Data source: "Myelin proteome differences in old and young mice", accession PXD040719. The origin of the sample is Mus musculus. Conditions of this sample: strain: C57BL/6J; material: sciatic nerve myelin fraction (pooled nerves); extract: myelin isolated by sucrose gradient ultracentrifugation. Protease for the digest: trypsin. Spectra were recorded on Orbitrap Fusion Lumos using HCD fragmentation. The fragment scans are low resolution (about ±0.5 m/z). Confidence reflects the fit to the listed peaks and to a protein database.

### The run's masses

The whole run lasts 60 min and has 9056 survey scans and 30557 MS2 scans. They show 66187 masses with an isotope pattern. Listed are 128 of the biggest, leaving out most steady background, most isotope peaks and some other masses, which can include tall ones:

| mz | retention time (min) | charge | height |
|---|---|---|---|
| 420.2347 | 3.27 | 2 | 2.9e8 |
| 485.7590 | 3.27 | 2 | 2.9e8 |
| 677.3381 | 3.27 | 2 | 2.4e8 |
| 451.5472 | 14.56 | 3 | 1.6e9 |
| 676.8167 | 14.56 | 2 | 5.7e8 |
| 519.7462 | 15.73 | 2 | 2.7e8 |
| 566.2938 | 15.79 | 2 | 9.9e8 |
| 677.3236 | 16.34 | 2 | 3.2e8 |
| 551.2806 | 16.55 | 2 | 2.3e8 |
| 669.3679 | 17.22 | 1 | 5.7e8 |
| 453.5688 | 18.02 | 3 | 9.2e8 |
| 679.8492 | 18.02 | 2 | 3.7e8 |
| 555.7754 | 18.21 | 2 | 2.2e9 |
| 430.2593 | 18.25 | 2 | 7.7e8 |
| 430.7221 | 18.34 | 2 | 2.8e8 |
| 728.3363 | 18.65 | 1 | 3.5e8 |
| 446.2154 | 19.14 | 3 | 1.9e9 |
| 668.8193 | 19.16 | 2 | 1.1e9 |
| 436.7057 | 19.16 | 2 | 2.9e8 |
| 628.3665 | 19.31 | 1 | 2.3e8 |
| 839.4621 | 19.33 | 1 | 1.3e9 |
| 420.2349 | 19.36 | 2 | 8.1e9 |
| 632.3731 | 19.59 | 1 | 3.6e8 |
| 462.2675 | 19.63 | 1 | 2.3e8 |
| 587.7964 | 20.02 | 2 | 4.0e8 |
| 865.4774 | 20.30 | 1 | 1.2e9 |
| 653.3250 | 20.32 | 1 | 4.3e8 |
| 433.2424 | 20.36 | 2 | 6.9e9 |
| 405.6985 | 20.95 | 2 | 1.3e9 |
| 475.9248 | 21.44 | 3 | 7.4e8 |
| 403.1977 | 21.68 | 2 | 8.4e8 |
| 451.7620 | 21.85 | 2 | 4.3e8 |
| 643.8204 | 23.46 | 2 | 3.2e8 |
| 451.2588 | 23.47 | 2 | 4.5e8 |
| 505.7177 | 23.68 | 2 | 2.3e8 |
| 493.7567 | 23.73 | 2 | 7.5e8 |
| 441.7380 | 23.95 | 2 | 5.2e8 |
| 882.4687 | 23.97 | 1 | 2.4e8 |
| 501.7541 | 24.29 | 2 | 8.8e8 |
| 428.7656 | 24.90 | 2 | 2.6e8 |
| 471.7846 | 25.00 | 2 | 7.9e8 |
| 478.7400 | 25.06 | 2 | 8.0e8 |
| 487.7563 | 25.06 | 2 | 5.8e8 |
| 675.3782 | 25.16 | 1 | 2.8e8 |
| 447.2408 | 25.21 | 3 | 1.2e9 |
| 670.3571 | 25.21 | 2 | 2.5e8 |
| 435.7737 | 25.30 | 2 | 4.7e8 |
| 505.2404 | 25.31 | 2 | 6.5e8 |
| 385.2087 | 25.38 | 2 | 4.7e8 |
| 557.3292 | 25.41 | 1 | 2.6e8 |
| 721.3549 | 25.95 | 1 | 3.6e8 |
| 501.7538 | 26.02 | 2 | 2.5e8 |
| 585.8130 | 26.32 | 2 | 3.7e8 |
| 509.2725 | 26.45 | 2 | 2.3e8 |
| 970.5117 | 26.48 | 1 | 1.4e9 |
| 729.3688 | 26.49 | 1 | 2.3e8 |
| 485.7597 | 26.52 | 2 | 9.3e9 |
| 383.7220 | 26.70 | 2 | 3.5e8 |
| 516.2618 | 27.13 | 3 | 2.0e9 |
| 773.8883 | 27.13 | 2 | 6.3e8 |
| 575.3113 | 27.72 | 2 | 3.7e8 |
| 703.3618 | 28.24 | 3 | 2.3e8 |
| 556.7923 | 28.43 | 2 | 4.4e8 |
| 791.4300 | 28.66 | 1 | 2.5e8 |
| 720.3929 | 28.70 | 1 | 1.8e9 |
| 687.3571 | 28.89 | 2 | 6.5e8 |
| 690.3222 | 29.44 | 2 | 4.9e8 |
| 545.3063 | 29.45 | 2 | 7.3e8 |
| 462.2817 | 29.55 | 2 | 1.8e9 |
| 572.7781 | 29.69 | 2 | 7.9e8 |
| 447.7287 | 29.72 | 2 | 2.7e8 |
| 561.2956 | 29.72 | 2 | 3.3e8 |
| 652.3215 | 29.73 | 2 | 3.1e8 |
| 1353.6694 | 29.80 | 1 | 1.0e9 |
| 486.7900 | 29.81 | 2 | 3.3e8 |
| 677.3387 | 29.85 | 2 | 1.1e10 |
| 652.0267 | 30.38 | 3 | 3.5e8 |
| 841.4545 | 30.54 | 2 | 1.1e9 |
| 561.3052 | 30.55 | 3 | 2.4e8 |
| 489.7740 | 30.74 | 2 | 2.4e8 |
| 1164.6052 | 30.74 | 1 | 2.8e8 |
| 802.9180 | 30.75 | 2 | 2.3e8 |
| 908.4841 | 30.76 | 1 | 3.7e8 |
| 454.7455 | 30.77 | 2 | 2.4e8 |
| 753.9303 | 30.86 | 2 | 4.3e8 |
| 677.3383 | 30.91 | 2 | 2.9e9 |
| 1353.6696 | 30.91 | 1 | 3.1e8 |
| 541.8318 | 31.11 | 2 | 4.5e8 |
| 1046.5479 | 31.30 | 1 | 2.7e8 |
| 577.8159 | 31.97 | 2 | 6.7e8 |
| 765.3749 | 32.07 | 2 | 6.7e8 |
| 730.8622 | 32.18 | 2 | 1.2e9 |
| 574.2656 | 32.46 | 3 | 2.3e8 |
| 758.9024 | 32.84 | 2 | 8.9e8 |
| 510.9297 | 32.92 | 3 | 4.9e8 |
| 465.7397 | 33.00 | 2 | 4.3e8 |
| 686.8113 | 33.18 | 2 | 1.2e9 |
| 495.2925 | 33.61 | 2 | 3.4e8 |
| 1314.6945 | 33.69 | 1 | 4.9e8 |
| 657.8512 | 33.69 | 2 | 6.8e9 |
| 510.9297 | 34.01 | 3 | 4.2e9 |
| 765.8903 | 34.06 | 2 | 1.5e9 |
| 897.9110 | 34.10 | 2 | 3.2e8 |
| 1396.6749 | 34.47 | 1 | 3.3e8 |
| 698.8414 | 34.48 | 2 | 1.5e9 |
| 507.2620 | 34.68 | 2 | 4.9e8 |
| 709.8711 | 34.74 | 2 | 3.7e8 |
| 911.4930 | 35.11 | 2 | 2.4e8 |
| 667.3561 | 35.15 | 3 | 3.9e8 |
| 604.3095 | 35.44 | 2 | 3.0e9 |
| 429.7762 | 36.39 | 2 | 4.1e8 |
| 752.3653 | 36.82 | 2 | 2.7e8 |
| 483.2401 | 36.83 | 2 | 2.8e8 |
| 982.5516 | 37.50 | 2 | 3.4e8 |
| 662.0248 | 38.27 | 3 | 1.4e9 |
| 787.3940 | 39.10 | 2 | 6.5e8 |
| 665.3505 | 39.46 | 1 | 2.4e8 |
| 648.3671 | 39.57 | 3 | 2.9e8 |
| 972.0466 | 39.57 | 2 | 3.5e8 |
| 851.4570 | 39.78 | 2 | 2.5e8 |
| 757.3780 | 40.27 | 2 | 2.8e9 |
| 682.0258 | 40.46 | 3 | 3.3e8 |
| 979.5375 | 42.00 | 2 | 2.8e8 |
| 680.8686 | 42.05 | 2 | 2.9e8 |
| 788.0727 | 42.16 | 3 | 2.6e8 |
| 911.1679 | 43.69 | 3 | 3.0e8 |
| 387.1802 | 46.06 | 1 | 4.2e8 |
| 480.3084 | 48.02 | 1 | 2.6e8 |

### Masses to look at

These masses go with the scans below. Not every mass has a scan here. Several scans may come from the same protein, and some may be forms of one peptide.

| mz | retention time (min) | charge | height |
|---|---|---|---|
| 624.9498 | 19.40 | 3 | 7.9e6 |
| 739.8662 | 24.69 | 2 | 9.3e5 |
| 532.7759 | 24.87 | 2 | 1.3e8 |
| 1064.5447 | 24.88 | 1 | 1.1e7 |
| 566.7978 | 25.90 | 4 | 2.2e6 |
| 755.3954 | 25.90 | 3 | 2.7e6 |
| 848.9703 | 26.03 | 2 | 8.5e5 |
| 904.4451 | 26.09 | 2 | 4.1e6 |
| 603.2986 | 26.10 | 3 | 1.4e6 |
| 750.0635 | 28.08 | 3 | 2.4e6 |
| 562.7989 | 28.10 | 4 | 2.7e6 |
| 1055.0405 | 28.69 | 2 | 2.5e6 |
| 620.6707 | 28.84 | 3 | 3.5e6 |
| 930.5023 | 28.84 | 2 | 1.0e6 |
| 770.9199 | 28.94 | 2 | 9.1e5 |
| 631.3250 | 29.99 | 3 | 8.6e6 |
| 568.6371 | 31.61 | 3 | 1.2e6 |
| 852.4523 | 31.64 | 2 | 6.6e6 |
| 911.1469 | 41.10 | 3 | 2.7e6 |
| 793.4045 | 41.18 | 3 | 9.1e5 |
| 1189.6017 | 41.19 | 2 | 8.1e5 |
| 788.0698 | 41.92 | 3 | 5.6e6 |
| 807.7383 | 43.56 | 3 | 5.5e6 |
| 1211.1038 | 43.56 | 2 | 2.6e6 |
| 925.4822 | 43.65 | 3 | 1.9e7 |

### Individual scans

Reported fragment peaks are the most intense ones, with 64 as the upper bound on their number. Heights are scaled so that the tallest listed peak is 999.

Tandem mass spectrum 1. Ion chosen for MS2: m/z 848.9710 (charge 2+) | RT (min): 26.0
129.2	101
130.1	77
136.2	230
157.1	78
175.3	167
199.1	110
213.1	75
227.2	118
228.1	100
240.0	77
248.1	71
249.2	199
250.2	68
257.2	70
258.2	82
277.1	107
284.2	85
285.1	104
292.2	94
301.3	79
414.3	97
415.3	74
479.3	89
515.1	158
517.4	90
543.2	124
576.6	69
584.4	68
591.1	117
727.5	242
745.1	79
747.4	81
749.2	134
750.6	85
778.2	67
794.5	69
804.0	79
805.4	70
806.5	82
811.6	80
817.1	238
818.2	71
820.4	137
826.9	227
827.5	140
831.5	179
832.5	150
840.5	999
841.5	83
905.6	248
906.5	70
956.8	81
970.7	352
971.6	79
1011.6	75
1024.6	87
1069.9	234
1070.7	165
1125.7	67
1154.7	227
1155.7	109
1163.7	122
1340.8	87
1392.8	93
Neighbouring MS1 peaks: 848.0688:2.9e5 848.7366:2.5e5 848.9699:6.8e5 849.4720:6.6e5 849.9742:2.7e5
Suggested sequence: RTVPTGDLALRPGTVSG [0.99]
Protein: Periaxin (Prx, O55103)
Fragment annotation: y10+ at 970.7 | b7+ at 727.5 | b11-NH3+ at 1163.7 | b11++ at 591.1 | a1+ at 129.2 | y6+ at 517.4 | y14+ at 1340.8 | b10+ at 1024.6 | b2+ at 258.2 | b16++ at 811.6 | y10+ isotope at 971.6 | b2-H2O+ at 240.0 | a6+ at 584.4 | y12-NH3+ at 1125.7

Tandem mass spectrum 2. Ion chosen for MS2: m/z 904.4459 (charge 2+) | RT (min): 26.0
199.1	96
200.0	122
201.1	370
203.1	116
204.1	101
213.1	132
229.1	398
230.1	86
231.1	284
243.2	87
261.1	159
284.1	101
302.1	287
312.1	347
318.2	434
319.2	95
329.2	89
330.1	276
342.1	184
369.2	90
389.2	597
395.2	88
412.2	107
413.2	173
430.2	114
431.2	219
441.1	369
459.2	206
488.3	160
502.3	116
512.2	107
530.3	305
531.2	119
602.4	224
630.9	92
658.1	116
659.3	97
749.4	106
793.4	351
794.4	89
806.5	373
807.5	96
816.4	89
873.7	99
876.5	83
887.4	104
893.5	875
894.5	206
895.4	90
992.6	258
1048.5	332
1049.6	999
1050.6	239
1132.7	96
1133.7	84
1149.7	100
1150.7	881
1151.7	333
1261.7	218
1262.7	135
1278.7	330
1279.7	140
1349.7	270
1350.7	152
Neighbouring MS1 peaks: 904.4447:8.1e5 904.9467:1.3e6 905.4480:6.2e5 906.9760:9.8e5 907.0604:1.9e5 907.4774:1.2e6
Suggested sequence: VETEAQTGVSGFNVAGGGK [0.99]
Protein: Periaxin (Prx, O55103)
Fragment annotation: y12+ at 1049.6 | y13+ at 1150.7 | y10+ at 893.5 | y5+ at 389.2 | y4+ at 318.2 | b2+ at 229.1 | y9+ at 806.5 | a2+ at 201.1 | b3-H2O+ at 312.1 | y13+ isotope at 1151.7 | y14+ at 1278.7 | b5+ at 530.3 | a3+ at 302.1 | b3+ at 330.1 | y15+ at 1349.7 | y11+ at 992.6 | y12+ isotope at 1050.6 | y7+ at 602.4 | a4+ at 431.2 | y14-NH3+ at 1261.7 | y10+ isotope at 894.5 | b4+ at 459.2 | y6+ at 488.3 | y3+ at 261.1 | y15+ isotope at 1350.7 | y14+ isotope at 1279.7 | y14-NH3+ isotope at 1262.7 | b5+ isotope at 531.2 | a5+ at 502.3 | b5-H2O+ at 512.2 | y8+ at 749.4 | y9+ isotope at 807.5 | b8+ at 816.4 | y3-H2O+ at 243.2 | y10-NH3+ at 876.5

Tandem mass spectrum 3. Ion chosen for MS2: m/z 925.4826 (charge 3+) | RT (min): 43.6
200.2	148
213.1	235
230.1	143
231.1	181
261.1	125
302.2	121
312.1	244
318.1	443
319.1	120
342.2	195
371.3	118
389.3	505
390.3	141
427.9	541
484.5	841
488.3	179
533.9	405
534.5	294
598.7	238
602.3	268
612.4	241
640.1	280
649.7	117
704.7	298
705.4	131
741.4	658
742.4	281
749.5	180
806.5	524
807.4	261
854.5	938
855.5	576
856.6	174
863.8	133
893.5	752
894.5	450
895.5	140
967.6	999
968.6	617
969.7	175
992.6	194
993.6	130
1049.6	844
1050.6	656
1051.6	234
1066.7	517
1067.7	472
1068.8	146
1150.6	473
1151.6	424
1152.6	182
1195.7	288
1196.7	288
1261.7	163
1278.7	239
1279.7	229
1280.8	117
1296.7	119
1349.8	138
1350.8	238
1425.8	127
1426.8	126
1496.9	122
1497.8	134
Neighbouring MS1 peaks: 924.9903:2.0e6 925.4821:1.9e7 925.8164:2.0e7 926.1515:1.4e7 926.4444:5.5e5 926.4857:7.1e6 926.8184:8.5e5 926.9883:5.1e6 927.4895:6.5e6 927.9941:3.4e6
Relative to scan 2, this peptide measures about 966.55 Da heavier. The peaks in common include that scan's y8+, y9+, y10+, y11+, y12+, y13+, y14+ and y15+. Moved by the same mass: that scan's b2+ to 1195.7 (b10+ here), b3+ to 1296.7 (b11+ here), b4+ to 1425.8 (b12+ here), b5+ to 1496.9 (b13+ here).
Suggested sequence: [Carbamyl]-RAELVEIIVETEAQTGVSGFNVAGGGK [0.60]
Protein: Periaxin (Prx, O55103), if the peptide is right
Fragment annotation: b8+ at 967.6 | b7+ at 854.5 | y12+ at 1049.6 | b8++ at 484.5 | y10+ at 893.5 | b6+ at 741.4 | y12+ isotope at 1050.6 | b8+ isotope at 968.6 | b7+ isotope at 855.5 | b7++ at 427.9 | y9+ at 806.5 | b9+ at 1066.7 | y5+ at 389.3 | y13+ at 1150.6 | y10+ isotope at 894.5 | y4+ at 318.1 | y13+ isotope at 1151.6 | b9++ at 533.9 | b10+ at 1195.7 | b6+ isotope at 742.4 | y14++ at 640.1 | y7+ at 602.3 | y9+ isotope at 807.4 | b5+ at 612.4 | y14+ at 1278.7 | b10++ at 598.7 | y11+ at 992.6 | y8+ at 749.5 | y6+ at 488.3 | y14-NH3+ at 1261.7 | b1+ at 200.2 | y5+ isotope at 390.3 | y15+ at 1349.8 | b13+ isotope at 1497.8 | b15++ at 863.8 | y11+ isotope at 993.6 | b12+ at 1425.8 | b12+ isotope at 1426.8 | y3+ at 261.1 | b13+ at 1496.9 | b11+ at 1296.7 | y5-H2O+ or b6++ at 371.3

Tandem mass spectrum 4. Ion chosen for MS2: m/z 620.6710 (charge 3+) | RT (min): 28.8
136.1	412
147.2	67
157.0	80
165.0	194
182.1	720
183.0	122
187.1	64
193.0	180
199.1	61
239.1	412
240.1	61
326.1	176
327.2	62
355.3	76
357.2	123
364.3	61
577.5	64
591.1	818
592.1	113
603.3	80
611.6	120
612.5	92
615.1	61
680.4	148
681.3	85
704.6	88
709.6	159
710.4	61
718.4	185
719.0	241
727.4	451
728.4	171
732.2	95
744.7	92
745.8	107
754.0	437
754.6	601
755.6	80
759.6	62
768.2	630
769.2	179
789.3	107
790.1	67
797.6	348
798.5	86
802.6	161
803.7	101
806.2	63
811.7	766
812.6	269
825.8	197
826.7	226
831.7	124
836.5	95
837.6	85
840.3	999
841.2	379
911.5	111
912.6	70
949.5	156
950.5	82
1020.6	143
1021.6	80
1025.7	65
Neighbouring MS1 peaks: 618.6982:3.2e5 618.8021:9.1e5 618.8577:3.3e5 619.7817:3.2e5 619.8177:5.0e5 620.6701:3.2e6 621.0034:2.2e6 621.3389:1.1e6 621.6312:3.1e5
Relative to scan 1, the neutral mass is about 163.06 Da heavier. Recurring here: scan 1's b7+, b11++ and b16++. Shifted by that mass: scan 1's y6+ to 680.4 (y7+ here).
Suggested sequence: RTVPTGDLALRPGTVSGY [0.99]
Protein: Periaxin (Prx, O55103)
Fragment annotation: b17++ at 840.3 | b11++ at 591.1 | b16++ at 811.7 | y1+ at 182.1 | b15++ at 768.2 | b7+ at 727.4 | imm. Y at 136.1 | y2+ at 239.1 | b14++ at 718.4 | y3+ at 326.1 | b7+ isotope at 728.4 | b14-H2O++ at 709.6 | y9+ at 949.5 | y7+ at 680.4 | y10+ at 1020.6 | b3+ at 357.2 | b9+ at 911.5 | y8+ at 836.5 | y7+ isotope at 681.3 | y9+ isotope at 950.5 | y10+ isotope at 1021.6 | b9+ isotope at 912.6 | b7++ at 364.3

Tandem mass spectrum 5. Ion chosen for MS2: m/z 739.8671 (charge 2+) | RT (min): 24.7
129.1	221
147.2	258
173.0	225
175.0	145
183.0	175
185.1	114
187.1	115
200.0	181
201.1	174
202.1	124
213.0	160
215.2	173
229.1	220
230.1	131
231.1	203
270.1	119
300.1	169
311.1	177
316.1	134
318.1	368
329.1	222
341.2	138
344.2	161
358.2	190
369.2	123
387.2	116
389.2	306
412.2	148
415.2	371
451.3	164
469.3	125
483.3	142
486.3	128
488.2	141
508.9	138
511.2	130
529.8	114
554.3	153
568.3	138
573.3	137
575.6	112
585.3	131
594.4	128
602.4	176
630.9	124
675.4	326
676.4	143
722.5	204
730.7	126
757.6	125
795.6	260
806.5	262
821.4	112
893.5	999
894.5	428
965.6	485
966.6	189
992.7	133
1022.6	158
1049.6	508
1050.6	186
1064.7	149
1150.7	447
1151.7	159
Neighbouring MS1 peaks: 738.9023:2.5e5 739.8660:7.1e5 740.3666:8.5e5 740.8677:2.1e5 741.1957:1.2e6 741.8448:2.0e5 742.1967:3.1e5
Compared with scan 2, the neutral mass is about 329.16 Da lighter. Recurring here: scan 2's y5+, y6+, y7+, y9+, y10+, y11+, y12+ and y13+. Moved by the same mass: that scan's b5+ to 201.1 (b2+ here).
Suggested sequence: EAQTGVSGFNVAGGGK [0.99]
Protein: Periaxin (Prx, O55103)
Fragment annotation: y10+ at 893.5 | y12+ at 1049.6 | y13+ at 1150.7 | y10+ isotope at 894.5 | y4+ at 318.1 | y15++ at 675.4 | y5+ at 389.2 | y9+ at 806.5 | y1+ at 147.2 | b3+ at 329.1 | y1-H2O+ at 129.1 | y12+ isotope at 1050.6 | b3-H2O+ at 311.1 | y7+ at 602.4 | b2-H2O+ at 183.0 | b2+ at 201.1 | y13+ isotope at 1151.7 | b4-H2O+ at 412.2 | y6+ at 488.2 | b6-H2O+ at 568.3 | y11+ at 992.7 | y7-NH3+ at 585.3 | b5-H2O+ at 469.3 | y2-NH3+ at 187.1

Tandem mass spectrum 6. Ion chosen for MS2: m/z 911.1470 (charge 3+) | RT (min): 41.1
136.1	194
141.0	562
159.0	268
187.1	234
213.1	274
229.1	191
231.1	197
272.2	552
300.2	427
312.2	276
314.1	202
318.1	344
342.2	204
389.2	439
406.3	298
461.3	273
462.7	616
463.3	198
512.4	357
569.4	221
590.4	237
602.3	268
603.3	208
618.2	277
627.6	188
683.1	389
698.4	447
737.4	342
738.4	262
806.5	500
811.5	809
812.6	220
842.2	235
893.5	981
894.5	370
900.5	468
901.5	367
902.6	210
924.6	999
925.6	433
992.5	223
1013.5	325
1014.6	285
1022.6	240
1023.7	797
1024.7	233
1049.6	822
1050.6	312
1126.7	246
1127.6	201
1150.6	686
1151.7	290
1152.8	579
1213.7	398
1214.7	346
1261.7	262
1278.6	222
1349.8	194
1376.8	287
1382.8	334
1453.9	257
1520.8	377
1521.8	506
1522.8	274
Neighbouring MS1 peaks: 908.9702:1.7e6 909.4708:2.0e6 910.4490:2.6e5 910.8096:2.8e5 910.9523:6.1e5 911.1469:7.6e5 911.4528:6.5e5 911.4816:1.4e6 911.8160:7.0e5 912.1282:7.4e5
Compared with scan 2, the neutral mass is about 923.54 Da heavier. Recurring here: scan 2's y7+, y9+, y10+, y11+, y12+, y13+, y14+ and y15+. Shifted by that mass: that scan's b2+ to 1152.8 (b10+ here), b4+ to 1382.8 (b12+ here), b5+ to 1453.9 (b13+ here).
Suggested sequence: RAELVEIIVETEAQTGVSGFNVAGGGK [0.99]
Protein: Periaxin (Prx, O55103)
Fragment annotation: b8+ at 924.6 | y10+ at 893.5 | y12+ at 1049.6 | b7+ at 811.5 | b9+ at 1023.7 | y13+ at 1150.6 | b10+ at 1152.8 | y9+ at 806.5 | b6+ at 698.4 | y5+ at 389.2 | b8+ isotope at 925.6 | y4-H2O+ at 300.2 | y10+ isotope at 894.5 | b9++ at 512.4 | y4+ at 318.1 | b12+ at 1382.8 | y12+ isotope at 1050.6 | b7++ at 406.3 | y13+ isotope at 1151.7 | y7+ at 602.3 | y14-NH3+ at 1261.7 | b13+ at 1453.9 | b15++ at 842.2 | y2-NH3+ at 187.1 | b9+ isotope at 1024.7 | y11+ at 992.5 | y14+ at 1278.6 | b5+ at 569.4 | b7+ isotope at 812.6 | y15+ at 1349.8 | b11++ at 627.6

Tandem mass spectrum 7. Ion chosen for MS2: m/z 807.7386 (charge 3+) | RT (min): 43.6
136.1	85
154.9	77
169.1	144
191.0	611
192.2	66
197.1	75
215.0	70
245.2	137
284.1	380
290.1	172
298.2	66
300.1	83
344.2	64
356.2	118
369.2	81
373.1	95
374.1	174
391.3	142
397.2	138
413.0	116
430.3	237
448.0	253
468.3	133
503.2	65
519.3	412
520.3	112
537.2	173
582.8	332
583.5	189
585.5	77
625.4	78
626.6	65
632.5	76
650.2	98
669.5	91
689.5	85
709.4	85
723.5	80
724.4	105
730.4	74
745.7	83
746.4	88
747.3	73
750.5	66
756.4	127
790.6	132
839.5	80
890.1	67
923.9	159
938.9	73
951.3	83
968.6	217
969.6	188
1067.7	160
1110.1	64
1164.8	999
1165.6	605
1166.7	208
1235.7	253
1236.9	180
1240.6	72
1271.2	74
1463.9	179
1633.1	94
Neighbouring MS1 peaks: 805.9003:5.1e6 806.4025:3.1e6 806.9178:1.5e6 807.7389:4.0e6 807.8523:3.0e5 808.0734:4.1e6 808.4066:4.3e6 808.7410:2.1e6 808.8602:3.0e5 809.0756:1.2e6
Suggested sequence: [Carbamyl]-M[Oxidation]VTGALGTPADLAPVDVEFSFPK [0.90]
Protein: Periaxin (Prx, O55103)
Fragment annotation: y10+ at 1164.8 | b1+ at 191.0 | b5+ at 519.3 | y10++ at 582.8 | b4+ at 448.0 | y11+ at 1235.7 | b4-H2O+ at 430.3 | y8+ at 968.6 | y11+ isotope at 1236.9 | y13+ at 1463.9 | b11++ at 537.2 | b2+ at 290.1 | y9+ at 1067.7 | y3+ or b3+ at 391.3 | b8+ at 790.6 | b5+ isotope at 520.3 | b7+ at 689.5 | y13-H2O++ at 723.5 | y5+ at 625.4 | b6+ at 632.5 | b18-H2O++ at 890.1

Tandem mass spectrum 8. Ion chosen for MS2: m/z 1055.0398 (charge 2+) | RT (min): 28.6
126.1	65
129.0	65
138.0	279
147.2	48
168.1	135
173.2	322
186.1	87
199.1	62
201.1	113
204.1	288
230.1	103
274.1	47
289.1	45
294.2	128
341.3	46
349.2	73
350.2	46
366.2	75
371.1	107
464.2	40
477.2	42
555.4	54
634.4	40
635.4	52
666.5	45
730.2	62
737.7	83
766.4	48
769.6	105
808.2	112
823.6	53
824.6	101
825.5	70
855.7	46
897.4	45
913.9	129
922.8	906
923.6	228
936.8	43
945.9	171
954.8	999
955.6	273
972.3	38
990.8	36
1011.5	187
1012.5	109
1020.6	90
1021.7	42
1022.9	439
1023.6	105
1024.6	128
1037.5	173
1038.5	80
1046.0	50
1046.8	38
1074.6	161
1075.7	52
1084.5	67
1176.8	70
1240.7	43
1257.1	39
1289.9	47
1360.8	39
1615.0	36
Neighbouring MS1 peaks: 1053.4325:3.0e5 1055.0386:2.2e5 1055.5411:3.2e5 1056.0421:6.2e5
Suggested sequence: TVPTGDLALRPGTVSGYEM[Oxidation]K selected as M+1 [0.85]
Protein: Periaxin (Prx, O55103)
Fragment annotation: y18++ at 954.8 | a2+ at 173.2 | y2+ at 294.2 | b10+ at 1024.6 | b2+ at 201.1 | a4+ at 371.1 | y14++ at 769.6 | y10+ at 1084.5 | y1-H2O+ at 129.0 | y6+ at 730.2 | y1+ at 147.2 | y16++ at 855.7 | b7-H2O+ at 666.5 | y11+ at 1240.7 | b14-H2O+ at 1360.8

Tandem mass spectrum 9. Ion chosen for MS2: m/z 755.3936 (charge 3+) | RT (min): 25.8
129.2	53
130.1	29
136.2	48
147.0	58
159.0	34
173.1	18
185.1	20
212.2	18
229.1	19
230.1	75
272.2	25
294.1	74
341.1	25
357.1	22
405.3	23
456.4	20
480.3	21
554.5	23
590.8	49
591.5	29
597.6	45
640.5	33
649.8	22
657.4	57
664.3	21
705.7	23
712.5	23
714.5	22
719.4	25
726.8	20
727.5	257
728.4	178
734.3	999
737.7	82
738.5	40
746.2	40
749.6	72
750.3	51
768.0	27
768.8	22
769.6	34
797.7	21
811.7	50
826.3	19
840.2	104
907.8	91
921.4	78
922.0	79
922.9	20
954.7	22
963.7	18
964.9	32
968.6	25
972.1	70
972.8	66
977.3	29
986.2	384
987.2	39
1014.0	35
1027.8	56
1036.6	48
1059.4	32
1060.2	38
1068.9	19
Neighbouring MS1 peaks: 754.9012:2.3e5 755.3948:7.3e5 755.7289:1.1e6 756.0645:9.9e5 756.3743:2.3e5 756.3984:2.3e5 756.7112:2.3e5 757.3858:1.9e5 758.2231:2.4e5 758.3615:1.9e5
Relative to scan 4, the neutral mass is about 404.17 Da heavier. Shared peaks include scan 4's b3+, b7+, b11++, b15++ and b17++.
Suggested sequence: RTVPTGDLALRPGTVSGYEM[Oxidation]K [0.99]
Protein: Periaxin (Prx, O55103)
Fragment annotation: b19++ at 986.2 | b7+ at 727.5 | b17++ at 840.2 | b18++ at 921.4 | a2+ at 230.1 | y2+ at 294.1 | y1+ at 147.0 | b11++ at 590.8 | imm. Y at 136.2 | y14++ at 769.6 | b15++ at 768.0 | b3+ at 357.1

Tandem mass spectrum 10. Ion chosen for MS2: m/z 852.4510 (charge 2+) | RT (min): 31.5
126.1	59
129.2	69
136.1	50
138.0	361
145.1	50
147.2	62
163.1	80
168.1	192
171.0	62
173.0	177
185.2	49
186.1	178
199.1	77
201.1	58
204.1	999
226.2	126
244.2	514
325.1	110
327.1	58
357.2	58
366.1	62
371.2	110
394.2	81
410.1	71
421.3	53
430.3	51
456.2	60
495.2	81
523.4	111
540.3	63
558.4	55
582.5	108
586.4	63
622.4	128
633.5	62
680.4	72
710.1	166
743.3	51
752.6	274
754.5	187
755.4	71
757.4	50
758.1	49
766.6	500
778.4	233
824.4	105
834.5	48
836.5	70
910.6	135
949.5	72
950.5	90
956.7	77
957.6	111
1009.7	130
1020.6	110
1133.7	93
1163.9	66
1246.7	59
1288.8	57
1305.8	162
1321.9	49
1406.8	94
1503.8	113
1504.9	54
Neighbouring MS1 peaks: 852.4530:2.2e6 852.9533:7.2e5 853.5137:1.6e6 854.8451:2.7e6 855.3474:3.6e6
Relative to scan 4, the neutral mass is about 156.10 Da lighter. Shared peaks include scan 4's y7+, y8+, y9+ and y10+. Shifted by that mass: scan 4's b3+ to 201.1 (b2+ here).
Suggested sequence: TVPTGDLALRPGTVSGY [0.99]
Protein: Periaxin (Prx, O55103)
Fragment annotation: y15++ at 752.6 | a2+ at 173.0 | y13+ at 1305.8 | y15+ at 1503.8 | a4+ at 371.2 | y10+ at 1020.6 | y14+ at 1406.8 | y11+ at 1133.7 | y7+ at 680.4 | y9+ at 949.5 | y8+ at 836.5 | b5+ at 456.2 | b2+ at 201.1 | y13-NH3+ at 1288.8 | imm. Y at 136.1

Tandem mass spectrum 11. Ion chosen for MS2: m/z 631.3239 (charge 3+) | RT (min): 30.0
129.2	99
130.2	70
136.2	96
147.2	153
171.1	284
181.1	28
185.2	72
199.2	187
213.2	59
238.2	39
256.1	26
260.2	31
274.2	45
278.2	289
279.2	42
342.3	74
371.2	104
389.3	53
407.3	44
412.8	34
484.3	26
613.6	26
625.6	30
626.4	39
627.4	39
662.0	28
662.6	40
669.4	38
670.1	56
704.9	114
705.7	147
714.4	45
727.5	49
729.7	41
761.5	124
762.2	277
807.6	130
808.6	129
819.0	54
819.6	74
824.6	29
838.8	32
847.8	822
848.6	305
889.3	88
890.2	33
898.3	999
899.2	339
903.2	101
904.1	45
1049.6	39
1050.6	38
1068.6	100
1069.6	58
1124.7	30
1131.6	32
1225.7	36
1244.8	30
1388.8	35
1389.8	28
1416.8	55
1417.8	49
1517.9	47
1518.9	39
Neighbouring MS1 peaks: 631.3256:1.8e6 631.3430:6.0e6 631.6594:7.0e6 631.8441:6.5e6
Suggested sequence: PTGDLALRPGTVSGYEMK [0.99]
Protein: Periaxin (Prx, O55103)
Fragment annotation: y17++ at 898.3 | y16++ at 847.8 | y2+ at 278.2 | a2+ at 171.1 | b2+ at 199.2 | y1+ at 147.2 | b8-NH3+ at 807.6 | y14++ at 761.5 | y13++ at 704.9 | b4+ at 371.2 | y10+ at 1068.6 | y1-H2O+ at 129.2 | imm. Y at 136.2 | y17-H2O++ or y17-NH3++ at 889.3 | y10+ isotope at 1069.6 | y15++ at 819.0 | y3-H2O+ at 389.3 | y6+ at 714.4 | y3+ at 407.3 | b3-H2O+ at 238.2 | y12++ at 669.4 | b8++ at 412.8 | y2-H2O+ at 260.2 | b8+ at 824.6 | b14++ at 662.0 | b2-H2O+ at 181.1 | b3+ at 256.1 | b5+ at 484.3

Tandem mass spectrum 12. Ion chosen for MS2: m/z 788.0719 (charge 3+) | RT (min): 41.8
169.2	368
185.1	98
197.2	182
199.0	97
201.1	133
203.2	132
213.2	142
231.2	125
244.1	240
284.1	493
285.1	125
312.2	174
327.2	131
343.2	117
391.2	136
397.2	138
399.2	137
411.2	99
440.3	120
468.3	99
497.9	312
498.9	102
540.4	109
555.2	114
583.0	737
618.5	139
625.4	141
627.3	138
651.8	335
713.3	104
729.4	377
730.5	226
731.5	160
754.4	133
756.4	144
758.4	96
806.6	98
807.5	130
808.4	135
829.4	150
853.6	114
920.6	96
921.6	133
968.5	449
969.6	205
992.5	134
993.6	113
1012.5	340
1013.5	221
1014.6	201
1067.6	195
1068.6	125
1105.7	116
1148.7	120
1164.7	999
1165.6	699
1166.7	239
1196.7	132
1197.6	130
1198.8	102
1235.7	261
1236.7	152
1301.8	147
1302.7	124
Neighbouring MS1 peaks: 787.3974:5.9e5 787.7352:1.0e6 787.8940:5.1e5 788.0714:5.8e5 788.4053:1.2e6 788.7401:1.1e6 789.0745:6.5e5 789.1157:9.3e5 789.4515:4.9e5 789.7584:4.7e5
Against scan 7, this peptide measures about 59.00 Da lighter. The peaks in common include that scan's y5+, y8+, y9+, y10+, y10++ and y11+. Shifted by that mass: scan 7's b2+ to 231.2.
Suggested sequence: MVTGALGTPADLAPVDVEFSFPK [0.99]
Protein: Periaxin (Prx, O55103)
Fragment annotation: y10+ at 1164.7 | y10++ at 583.0 | y10+ isotope at 1165.6 | y8+ at 968.5 | y11+ at 1235.7 | y2+ at 244.1 | y8+ isotope at 969.6 | y9+ at 1067.6 | y11+ isotope at 1236.7 | b2-H2O+ at 213.2 | y5+ at 625.4 | y11++ at 618.5 | y3+ at 391.2 | y6+ at 754.4 | a2+ at 203.2 | b2+ at 231.2 | y9+ isotope at 1068.6 | y7+ at 853.6 | b8-H2O+ at 713.3

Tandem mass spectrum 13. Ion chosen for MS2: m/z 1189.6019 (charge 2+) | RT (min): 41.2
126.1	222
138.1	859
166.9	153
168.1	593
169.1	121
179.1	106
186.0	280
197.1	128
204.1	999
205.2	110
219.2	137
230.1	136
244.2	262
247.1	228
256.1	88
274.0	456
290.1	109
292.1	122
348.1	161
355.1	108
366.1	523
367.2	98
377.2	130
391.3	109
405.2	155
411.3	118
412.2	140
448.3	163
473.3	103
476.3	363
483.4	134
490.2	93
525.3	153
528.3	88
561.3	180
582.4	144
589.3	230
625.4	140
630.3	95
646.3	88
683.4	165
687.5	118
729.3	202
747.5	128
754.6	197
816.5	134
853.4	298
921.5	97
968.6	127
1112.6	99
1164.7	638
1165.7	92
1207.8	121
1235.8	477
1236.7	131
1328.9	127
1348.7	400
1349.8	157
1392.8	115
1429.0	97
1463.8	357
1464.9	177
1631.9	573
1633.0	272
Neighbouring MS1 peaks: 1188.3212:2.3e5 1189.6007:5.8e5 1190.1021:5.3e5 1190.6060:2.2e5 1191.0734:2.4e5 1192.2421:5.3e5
Compared with scan 12, the neutral mass is about 16.00 Da heavier. Recurring here: scan 12's y2+, y3+, y5+, y7+, y8+, y10+ and y11+. Shifted by that mass: that scan's b2+ to 247.1.
Suggested sequence: M[Oxidation]VTGALGTPADLAPVDVEFSFPK [0.99]
Protein: Periaxin (Prx, O55103)
Fragment annotation: y10+ at 1164.7 | y15+ at 1631.9 | y11+ at 1235.8 | y12+ at 1348.7 | b5+ at 476.3 | y13+ at 1463.8 | y7+ at 853.4 | y15+ isotope at 1633.0 | y2+ at 244.2 | b6+ at 589.3 | b2+ at 247.1 | b8-H2O+ at 729.3 | a6+ at 561.3 | y13+ isotope at 1464.9 | a5+ at 448.3 | b3+ at 348.1 | y12+ isotope at 1349.8 | b4+ at 405.2 | y5+ at 625.4 | a2+ at 219.2 | a9+ or y15++ at 816.5 | y11+ isotope at 1236.7 | a4+ at 377.2 | b8+ at 747.5 | y8+ at 968.6 | b15-H2O+ at 1392.8 | y3+ at 391.3 | y10+ isotope at 1165.7 | b7+ at 646.3

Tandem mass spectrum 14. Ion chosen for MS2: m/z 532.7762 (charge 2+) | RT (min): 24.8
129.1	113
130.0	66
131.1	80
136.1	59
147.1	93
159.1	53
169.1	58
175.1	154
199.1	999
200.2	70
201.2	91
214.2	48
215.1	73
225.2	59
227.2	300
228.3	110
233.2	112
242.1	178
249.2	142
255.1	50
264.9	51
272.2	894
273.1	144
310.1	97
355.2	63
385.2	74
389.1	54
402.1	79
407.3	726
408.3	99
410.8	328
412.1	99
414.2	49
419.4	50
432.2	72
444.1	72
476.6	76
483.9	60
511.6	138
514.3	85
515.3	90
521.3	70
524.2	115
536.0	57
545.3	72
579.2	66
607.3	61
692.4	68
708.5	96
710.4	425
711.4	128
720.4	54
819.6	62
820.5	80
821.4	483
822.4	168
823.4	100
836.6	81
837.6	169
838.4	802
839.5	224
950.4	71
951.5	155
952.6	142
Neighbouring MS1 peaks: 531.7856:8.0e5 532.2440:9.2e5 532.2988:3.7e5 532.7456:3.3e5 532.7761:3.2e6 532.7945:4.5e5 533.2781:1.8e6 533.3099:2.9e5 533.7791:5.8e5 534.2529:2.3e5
Suggested sequence: LLQCAEPYK [0.99]
Protein: Periaxin (Prx, O55103)
Fragment annotation: a2+ at 199.1 | y7+ at 838.4 | y3+ at 407.3 | y7-NH3+ at 821.4 | y6+ at 710.4 | y7-H2O++ at 410.8 | b2+ at 227.2 | y7+ isotope at 839.5 | y7-NH3+ isotope at 822.4 | y8+ at 951.5 | y6+ isotope at 711.4 | y1-H2O+ at 129.1 | y3+ isotope at 408.3 | y2+ at 310.1 | y1+ at 147.1 | y7-H2O+ at 820.5 | y6-H2O+ at 692.4 | b3+ at 355.2 | y5+ at 607.3 | imm. Y at 136.1

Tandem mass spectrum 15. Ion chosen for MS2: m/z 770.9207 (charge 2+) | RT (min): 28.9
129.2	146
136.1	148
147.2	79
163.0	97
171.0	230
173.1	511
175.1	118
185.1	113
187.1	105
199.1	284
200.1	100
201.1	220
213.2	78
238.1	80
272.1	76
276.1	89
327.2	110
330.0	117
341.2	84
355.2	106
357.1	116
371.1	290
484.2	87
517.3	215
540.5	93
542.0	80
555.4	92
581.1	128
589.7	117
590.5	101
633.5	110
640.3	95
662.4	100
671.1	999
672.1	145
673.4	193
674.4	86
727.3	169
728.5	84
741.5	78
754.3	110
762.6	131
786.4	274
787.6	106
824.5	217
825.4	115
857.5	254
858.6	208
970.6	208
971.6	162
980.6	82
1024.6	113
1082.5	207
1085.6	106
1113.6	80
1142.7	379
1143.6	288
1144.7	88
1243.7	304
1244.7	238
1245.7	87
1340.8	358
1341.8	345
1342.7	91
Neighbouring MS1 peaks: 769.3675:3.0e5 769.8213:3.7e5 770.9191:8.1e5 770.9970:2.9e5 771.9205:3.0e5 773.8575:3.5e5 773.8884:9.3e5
Against scan 1, this peptide measures about 156.10 Da lighter. The peaks in common include scan 1's y6+, y10+ and y14+.
Suggested sequence: TVPTGDLALRPGTVSG [0.99]
Protein: Periaxin (Prx, O55103)
Fragment annotation: y14++ at 671.1 | a2+ at 173.1 | y12+ at 1142.7 | y14+ at 1340.8 | y14+ isotope at 1341.8 | y13+ at 1243.7 | y12+ isotope at 1143.6 | y8+ at 786.4 | y9+ at 857.5 | y13+ isotope at 1244.7 | b2+ at 201.1 | y6+ at 517.3 | y10+ at 970.6 | y7+ at 673.4 | y10+ isotope at 971.6 | b10+ at 1024.6 | y8+ isotope at 787.6 | y11+ at 1085.6 | y2+ at 163.0 | y7+ isotope at 674.4

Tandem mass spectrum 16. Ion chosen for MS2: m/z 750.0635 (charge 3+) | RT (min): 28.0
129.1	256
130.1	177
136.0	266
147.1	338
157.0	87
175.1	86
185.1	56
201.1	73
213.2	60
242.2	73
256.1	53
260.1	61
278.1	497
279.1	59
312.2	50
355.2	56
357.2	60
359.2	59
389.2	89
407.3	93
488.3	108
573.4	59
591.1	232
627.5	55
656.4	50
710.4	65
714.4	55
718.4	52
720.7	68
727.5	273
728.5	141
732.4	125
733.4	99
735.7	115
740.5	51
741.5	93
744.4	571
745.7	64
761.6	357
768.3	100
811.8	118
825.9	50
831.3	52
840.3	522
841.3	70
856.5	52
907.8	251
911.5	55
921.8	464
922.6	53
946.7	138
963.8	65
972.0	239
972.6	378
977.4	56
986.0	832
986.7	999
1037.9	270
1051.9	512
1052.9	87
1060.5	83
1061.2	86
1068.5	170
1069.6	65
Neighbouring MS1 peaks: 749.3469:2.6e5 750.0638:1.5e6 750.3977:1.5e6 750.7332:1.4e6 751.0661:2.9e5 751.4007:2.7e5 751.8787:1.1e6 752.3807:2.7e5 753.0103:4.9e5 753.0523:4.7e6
Against scan 9, this peptide measures about 15.99 Da lighter. Shared peaks include scan 9's b3+, b7+, b11++, b15++, b17++, b18++, b19++ and y1+. Moved by the same mass, divided by the ion's charge: scan 9's y2+ to 278.1, y14++ to 761.6.
Suggested sequence: RTVPTGDLALRPGTVSGYEMK [0.99]
Protein: Periaxin (Prx, O55103)
Fragment annotation: b19++ at 986.0 | precursor-H2O+++ at 744.4 | b17++ at 840.3 | b20++ at 1051.9 | y2+ at 278.1 | b18++ at 921.8 | y14++ at 761.6 | y1+ at 147.1 | b7+ at 727.5 | imm. Y at 136.0 | y1-H2O+ or a1+ at 129.1 | b11++ at 591.1 | y10+ at 1068.5 | b7+ isotope at 728.5 | y18++ at 946.7 | b16++ at 811.8 | b15++ at 768.3 | y3+ at 407.3 | y3-H2O+ at 389.2 | y10+ isotope at 1069.6 | y2-H2O+ at 260.1 | b3+ at 357.2 | b9+ at 911.5 | y6+ at 714.4 | b14++ at 718.4

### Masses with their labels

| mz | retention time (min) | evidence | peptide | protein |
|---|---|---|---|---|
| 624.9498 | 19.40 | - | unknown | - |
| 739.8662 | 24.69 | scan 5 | EAQTGVSGFNVAGGGK | Prx |
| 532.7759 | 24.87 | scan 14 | LLQCAEPYK | Prx |
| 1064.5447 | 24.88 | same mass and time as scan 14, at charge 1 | LLQCAEPYK | Prx |
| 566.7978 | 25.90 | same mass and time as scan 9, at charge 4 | RTVPTGDLALRPGTVSGYEM[Oxidation]K | Prx |
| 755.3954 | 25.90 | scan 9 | RTVPTGDLALRPGTVSGYEM[Oxidation]K | Prx |
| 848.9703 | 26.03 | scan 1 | RTVPTGDLALRPGTVSG | Prx |
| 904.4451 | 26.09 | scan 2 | VETEAQTGVSGFNVAGGGK | Prx |
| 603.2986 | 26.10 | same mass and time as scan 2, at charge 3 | VETEAQTGVSGFNVAGGGK | Prx |
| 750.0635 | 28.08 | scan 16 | RTVPTGDLALRPGTVSGYEMK | Prx |
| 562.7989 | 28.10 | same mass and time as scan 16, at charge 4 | RTVPTGDLALRPGTVSGYEMK | Prx |
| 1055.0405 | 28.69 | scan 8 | TVPTGDLALRPGTVSGYEM[Oxidation]K selected as M+1 | Prx |
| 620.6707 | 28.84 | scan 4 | RTVPTGDLALRPGTVSGY | Prx |
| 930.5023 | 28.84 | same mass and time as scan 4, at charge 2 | RTVPTGDLALRPGTVSGY | Prx |
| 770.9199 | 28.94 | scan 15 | TVPTGDLALRPGTVSG | Prx |
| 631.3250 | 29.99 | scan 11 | PTGDLALRPGTVSGYEMK | Prx |
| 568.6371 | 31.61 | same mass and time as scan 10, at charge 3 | TVPTGDLALRPGTVSGY | Prx |
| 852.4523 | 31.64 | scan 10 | TVPTGDLALRPGTVSGY | Prx |
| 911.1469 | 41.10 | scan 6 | RAELVEIIVETEAQTGVSGFNVAGGGK | Prx |
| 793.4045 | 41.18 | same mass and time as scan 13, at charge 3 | M[Oxidation]VTGALGTPADLAPVDVEFSFPK | Prx |
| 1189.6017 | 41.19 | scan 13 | M[Oxidation]VTGALGTPADLAPVDVEFSFPK | Prx |
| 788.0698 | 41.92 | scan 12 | MVTGALGTPADLAPVDVEFSFPK | Prx |
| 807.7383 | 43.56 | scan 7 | [Carbamyl]-M[Oxidation]VTGALGTPADLAPVDVEFSFPK | Prx |
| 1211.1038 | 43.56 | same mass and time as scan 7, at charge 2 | [Carbamyl]-M[Oxidation]VTGALGTPADLAPVDVEFSFPK | Prx |
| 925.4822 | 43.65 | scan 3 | [Carbamyl]-RAELVEIIVETEAQTGVSGFNVAGGGK (uncertain) | Prx, if the peptide is right |

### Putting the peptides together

- Scans 1, 2, 4, 5, 6, 7, 8, 9, 10, 11, 12, 13, 14, 15 and 16: 12 peptides of Periaxin (Prx, O55103). These scans cover residues 13-39, 83-91, 98-118 and 140-162 of its 1391 residues. Scan 3 may belong here too.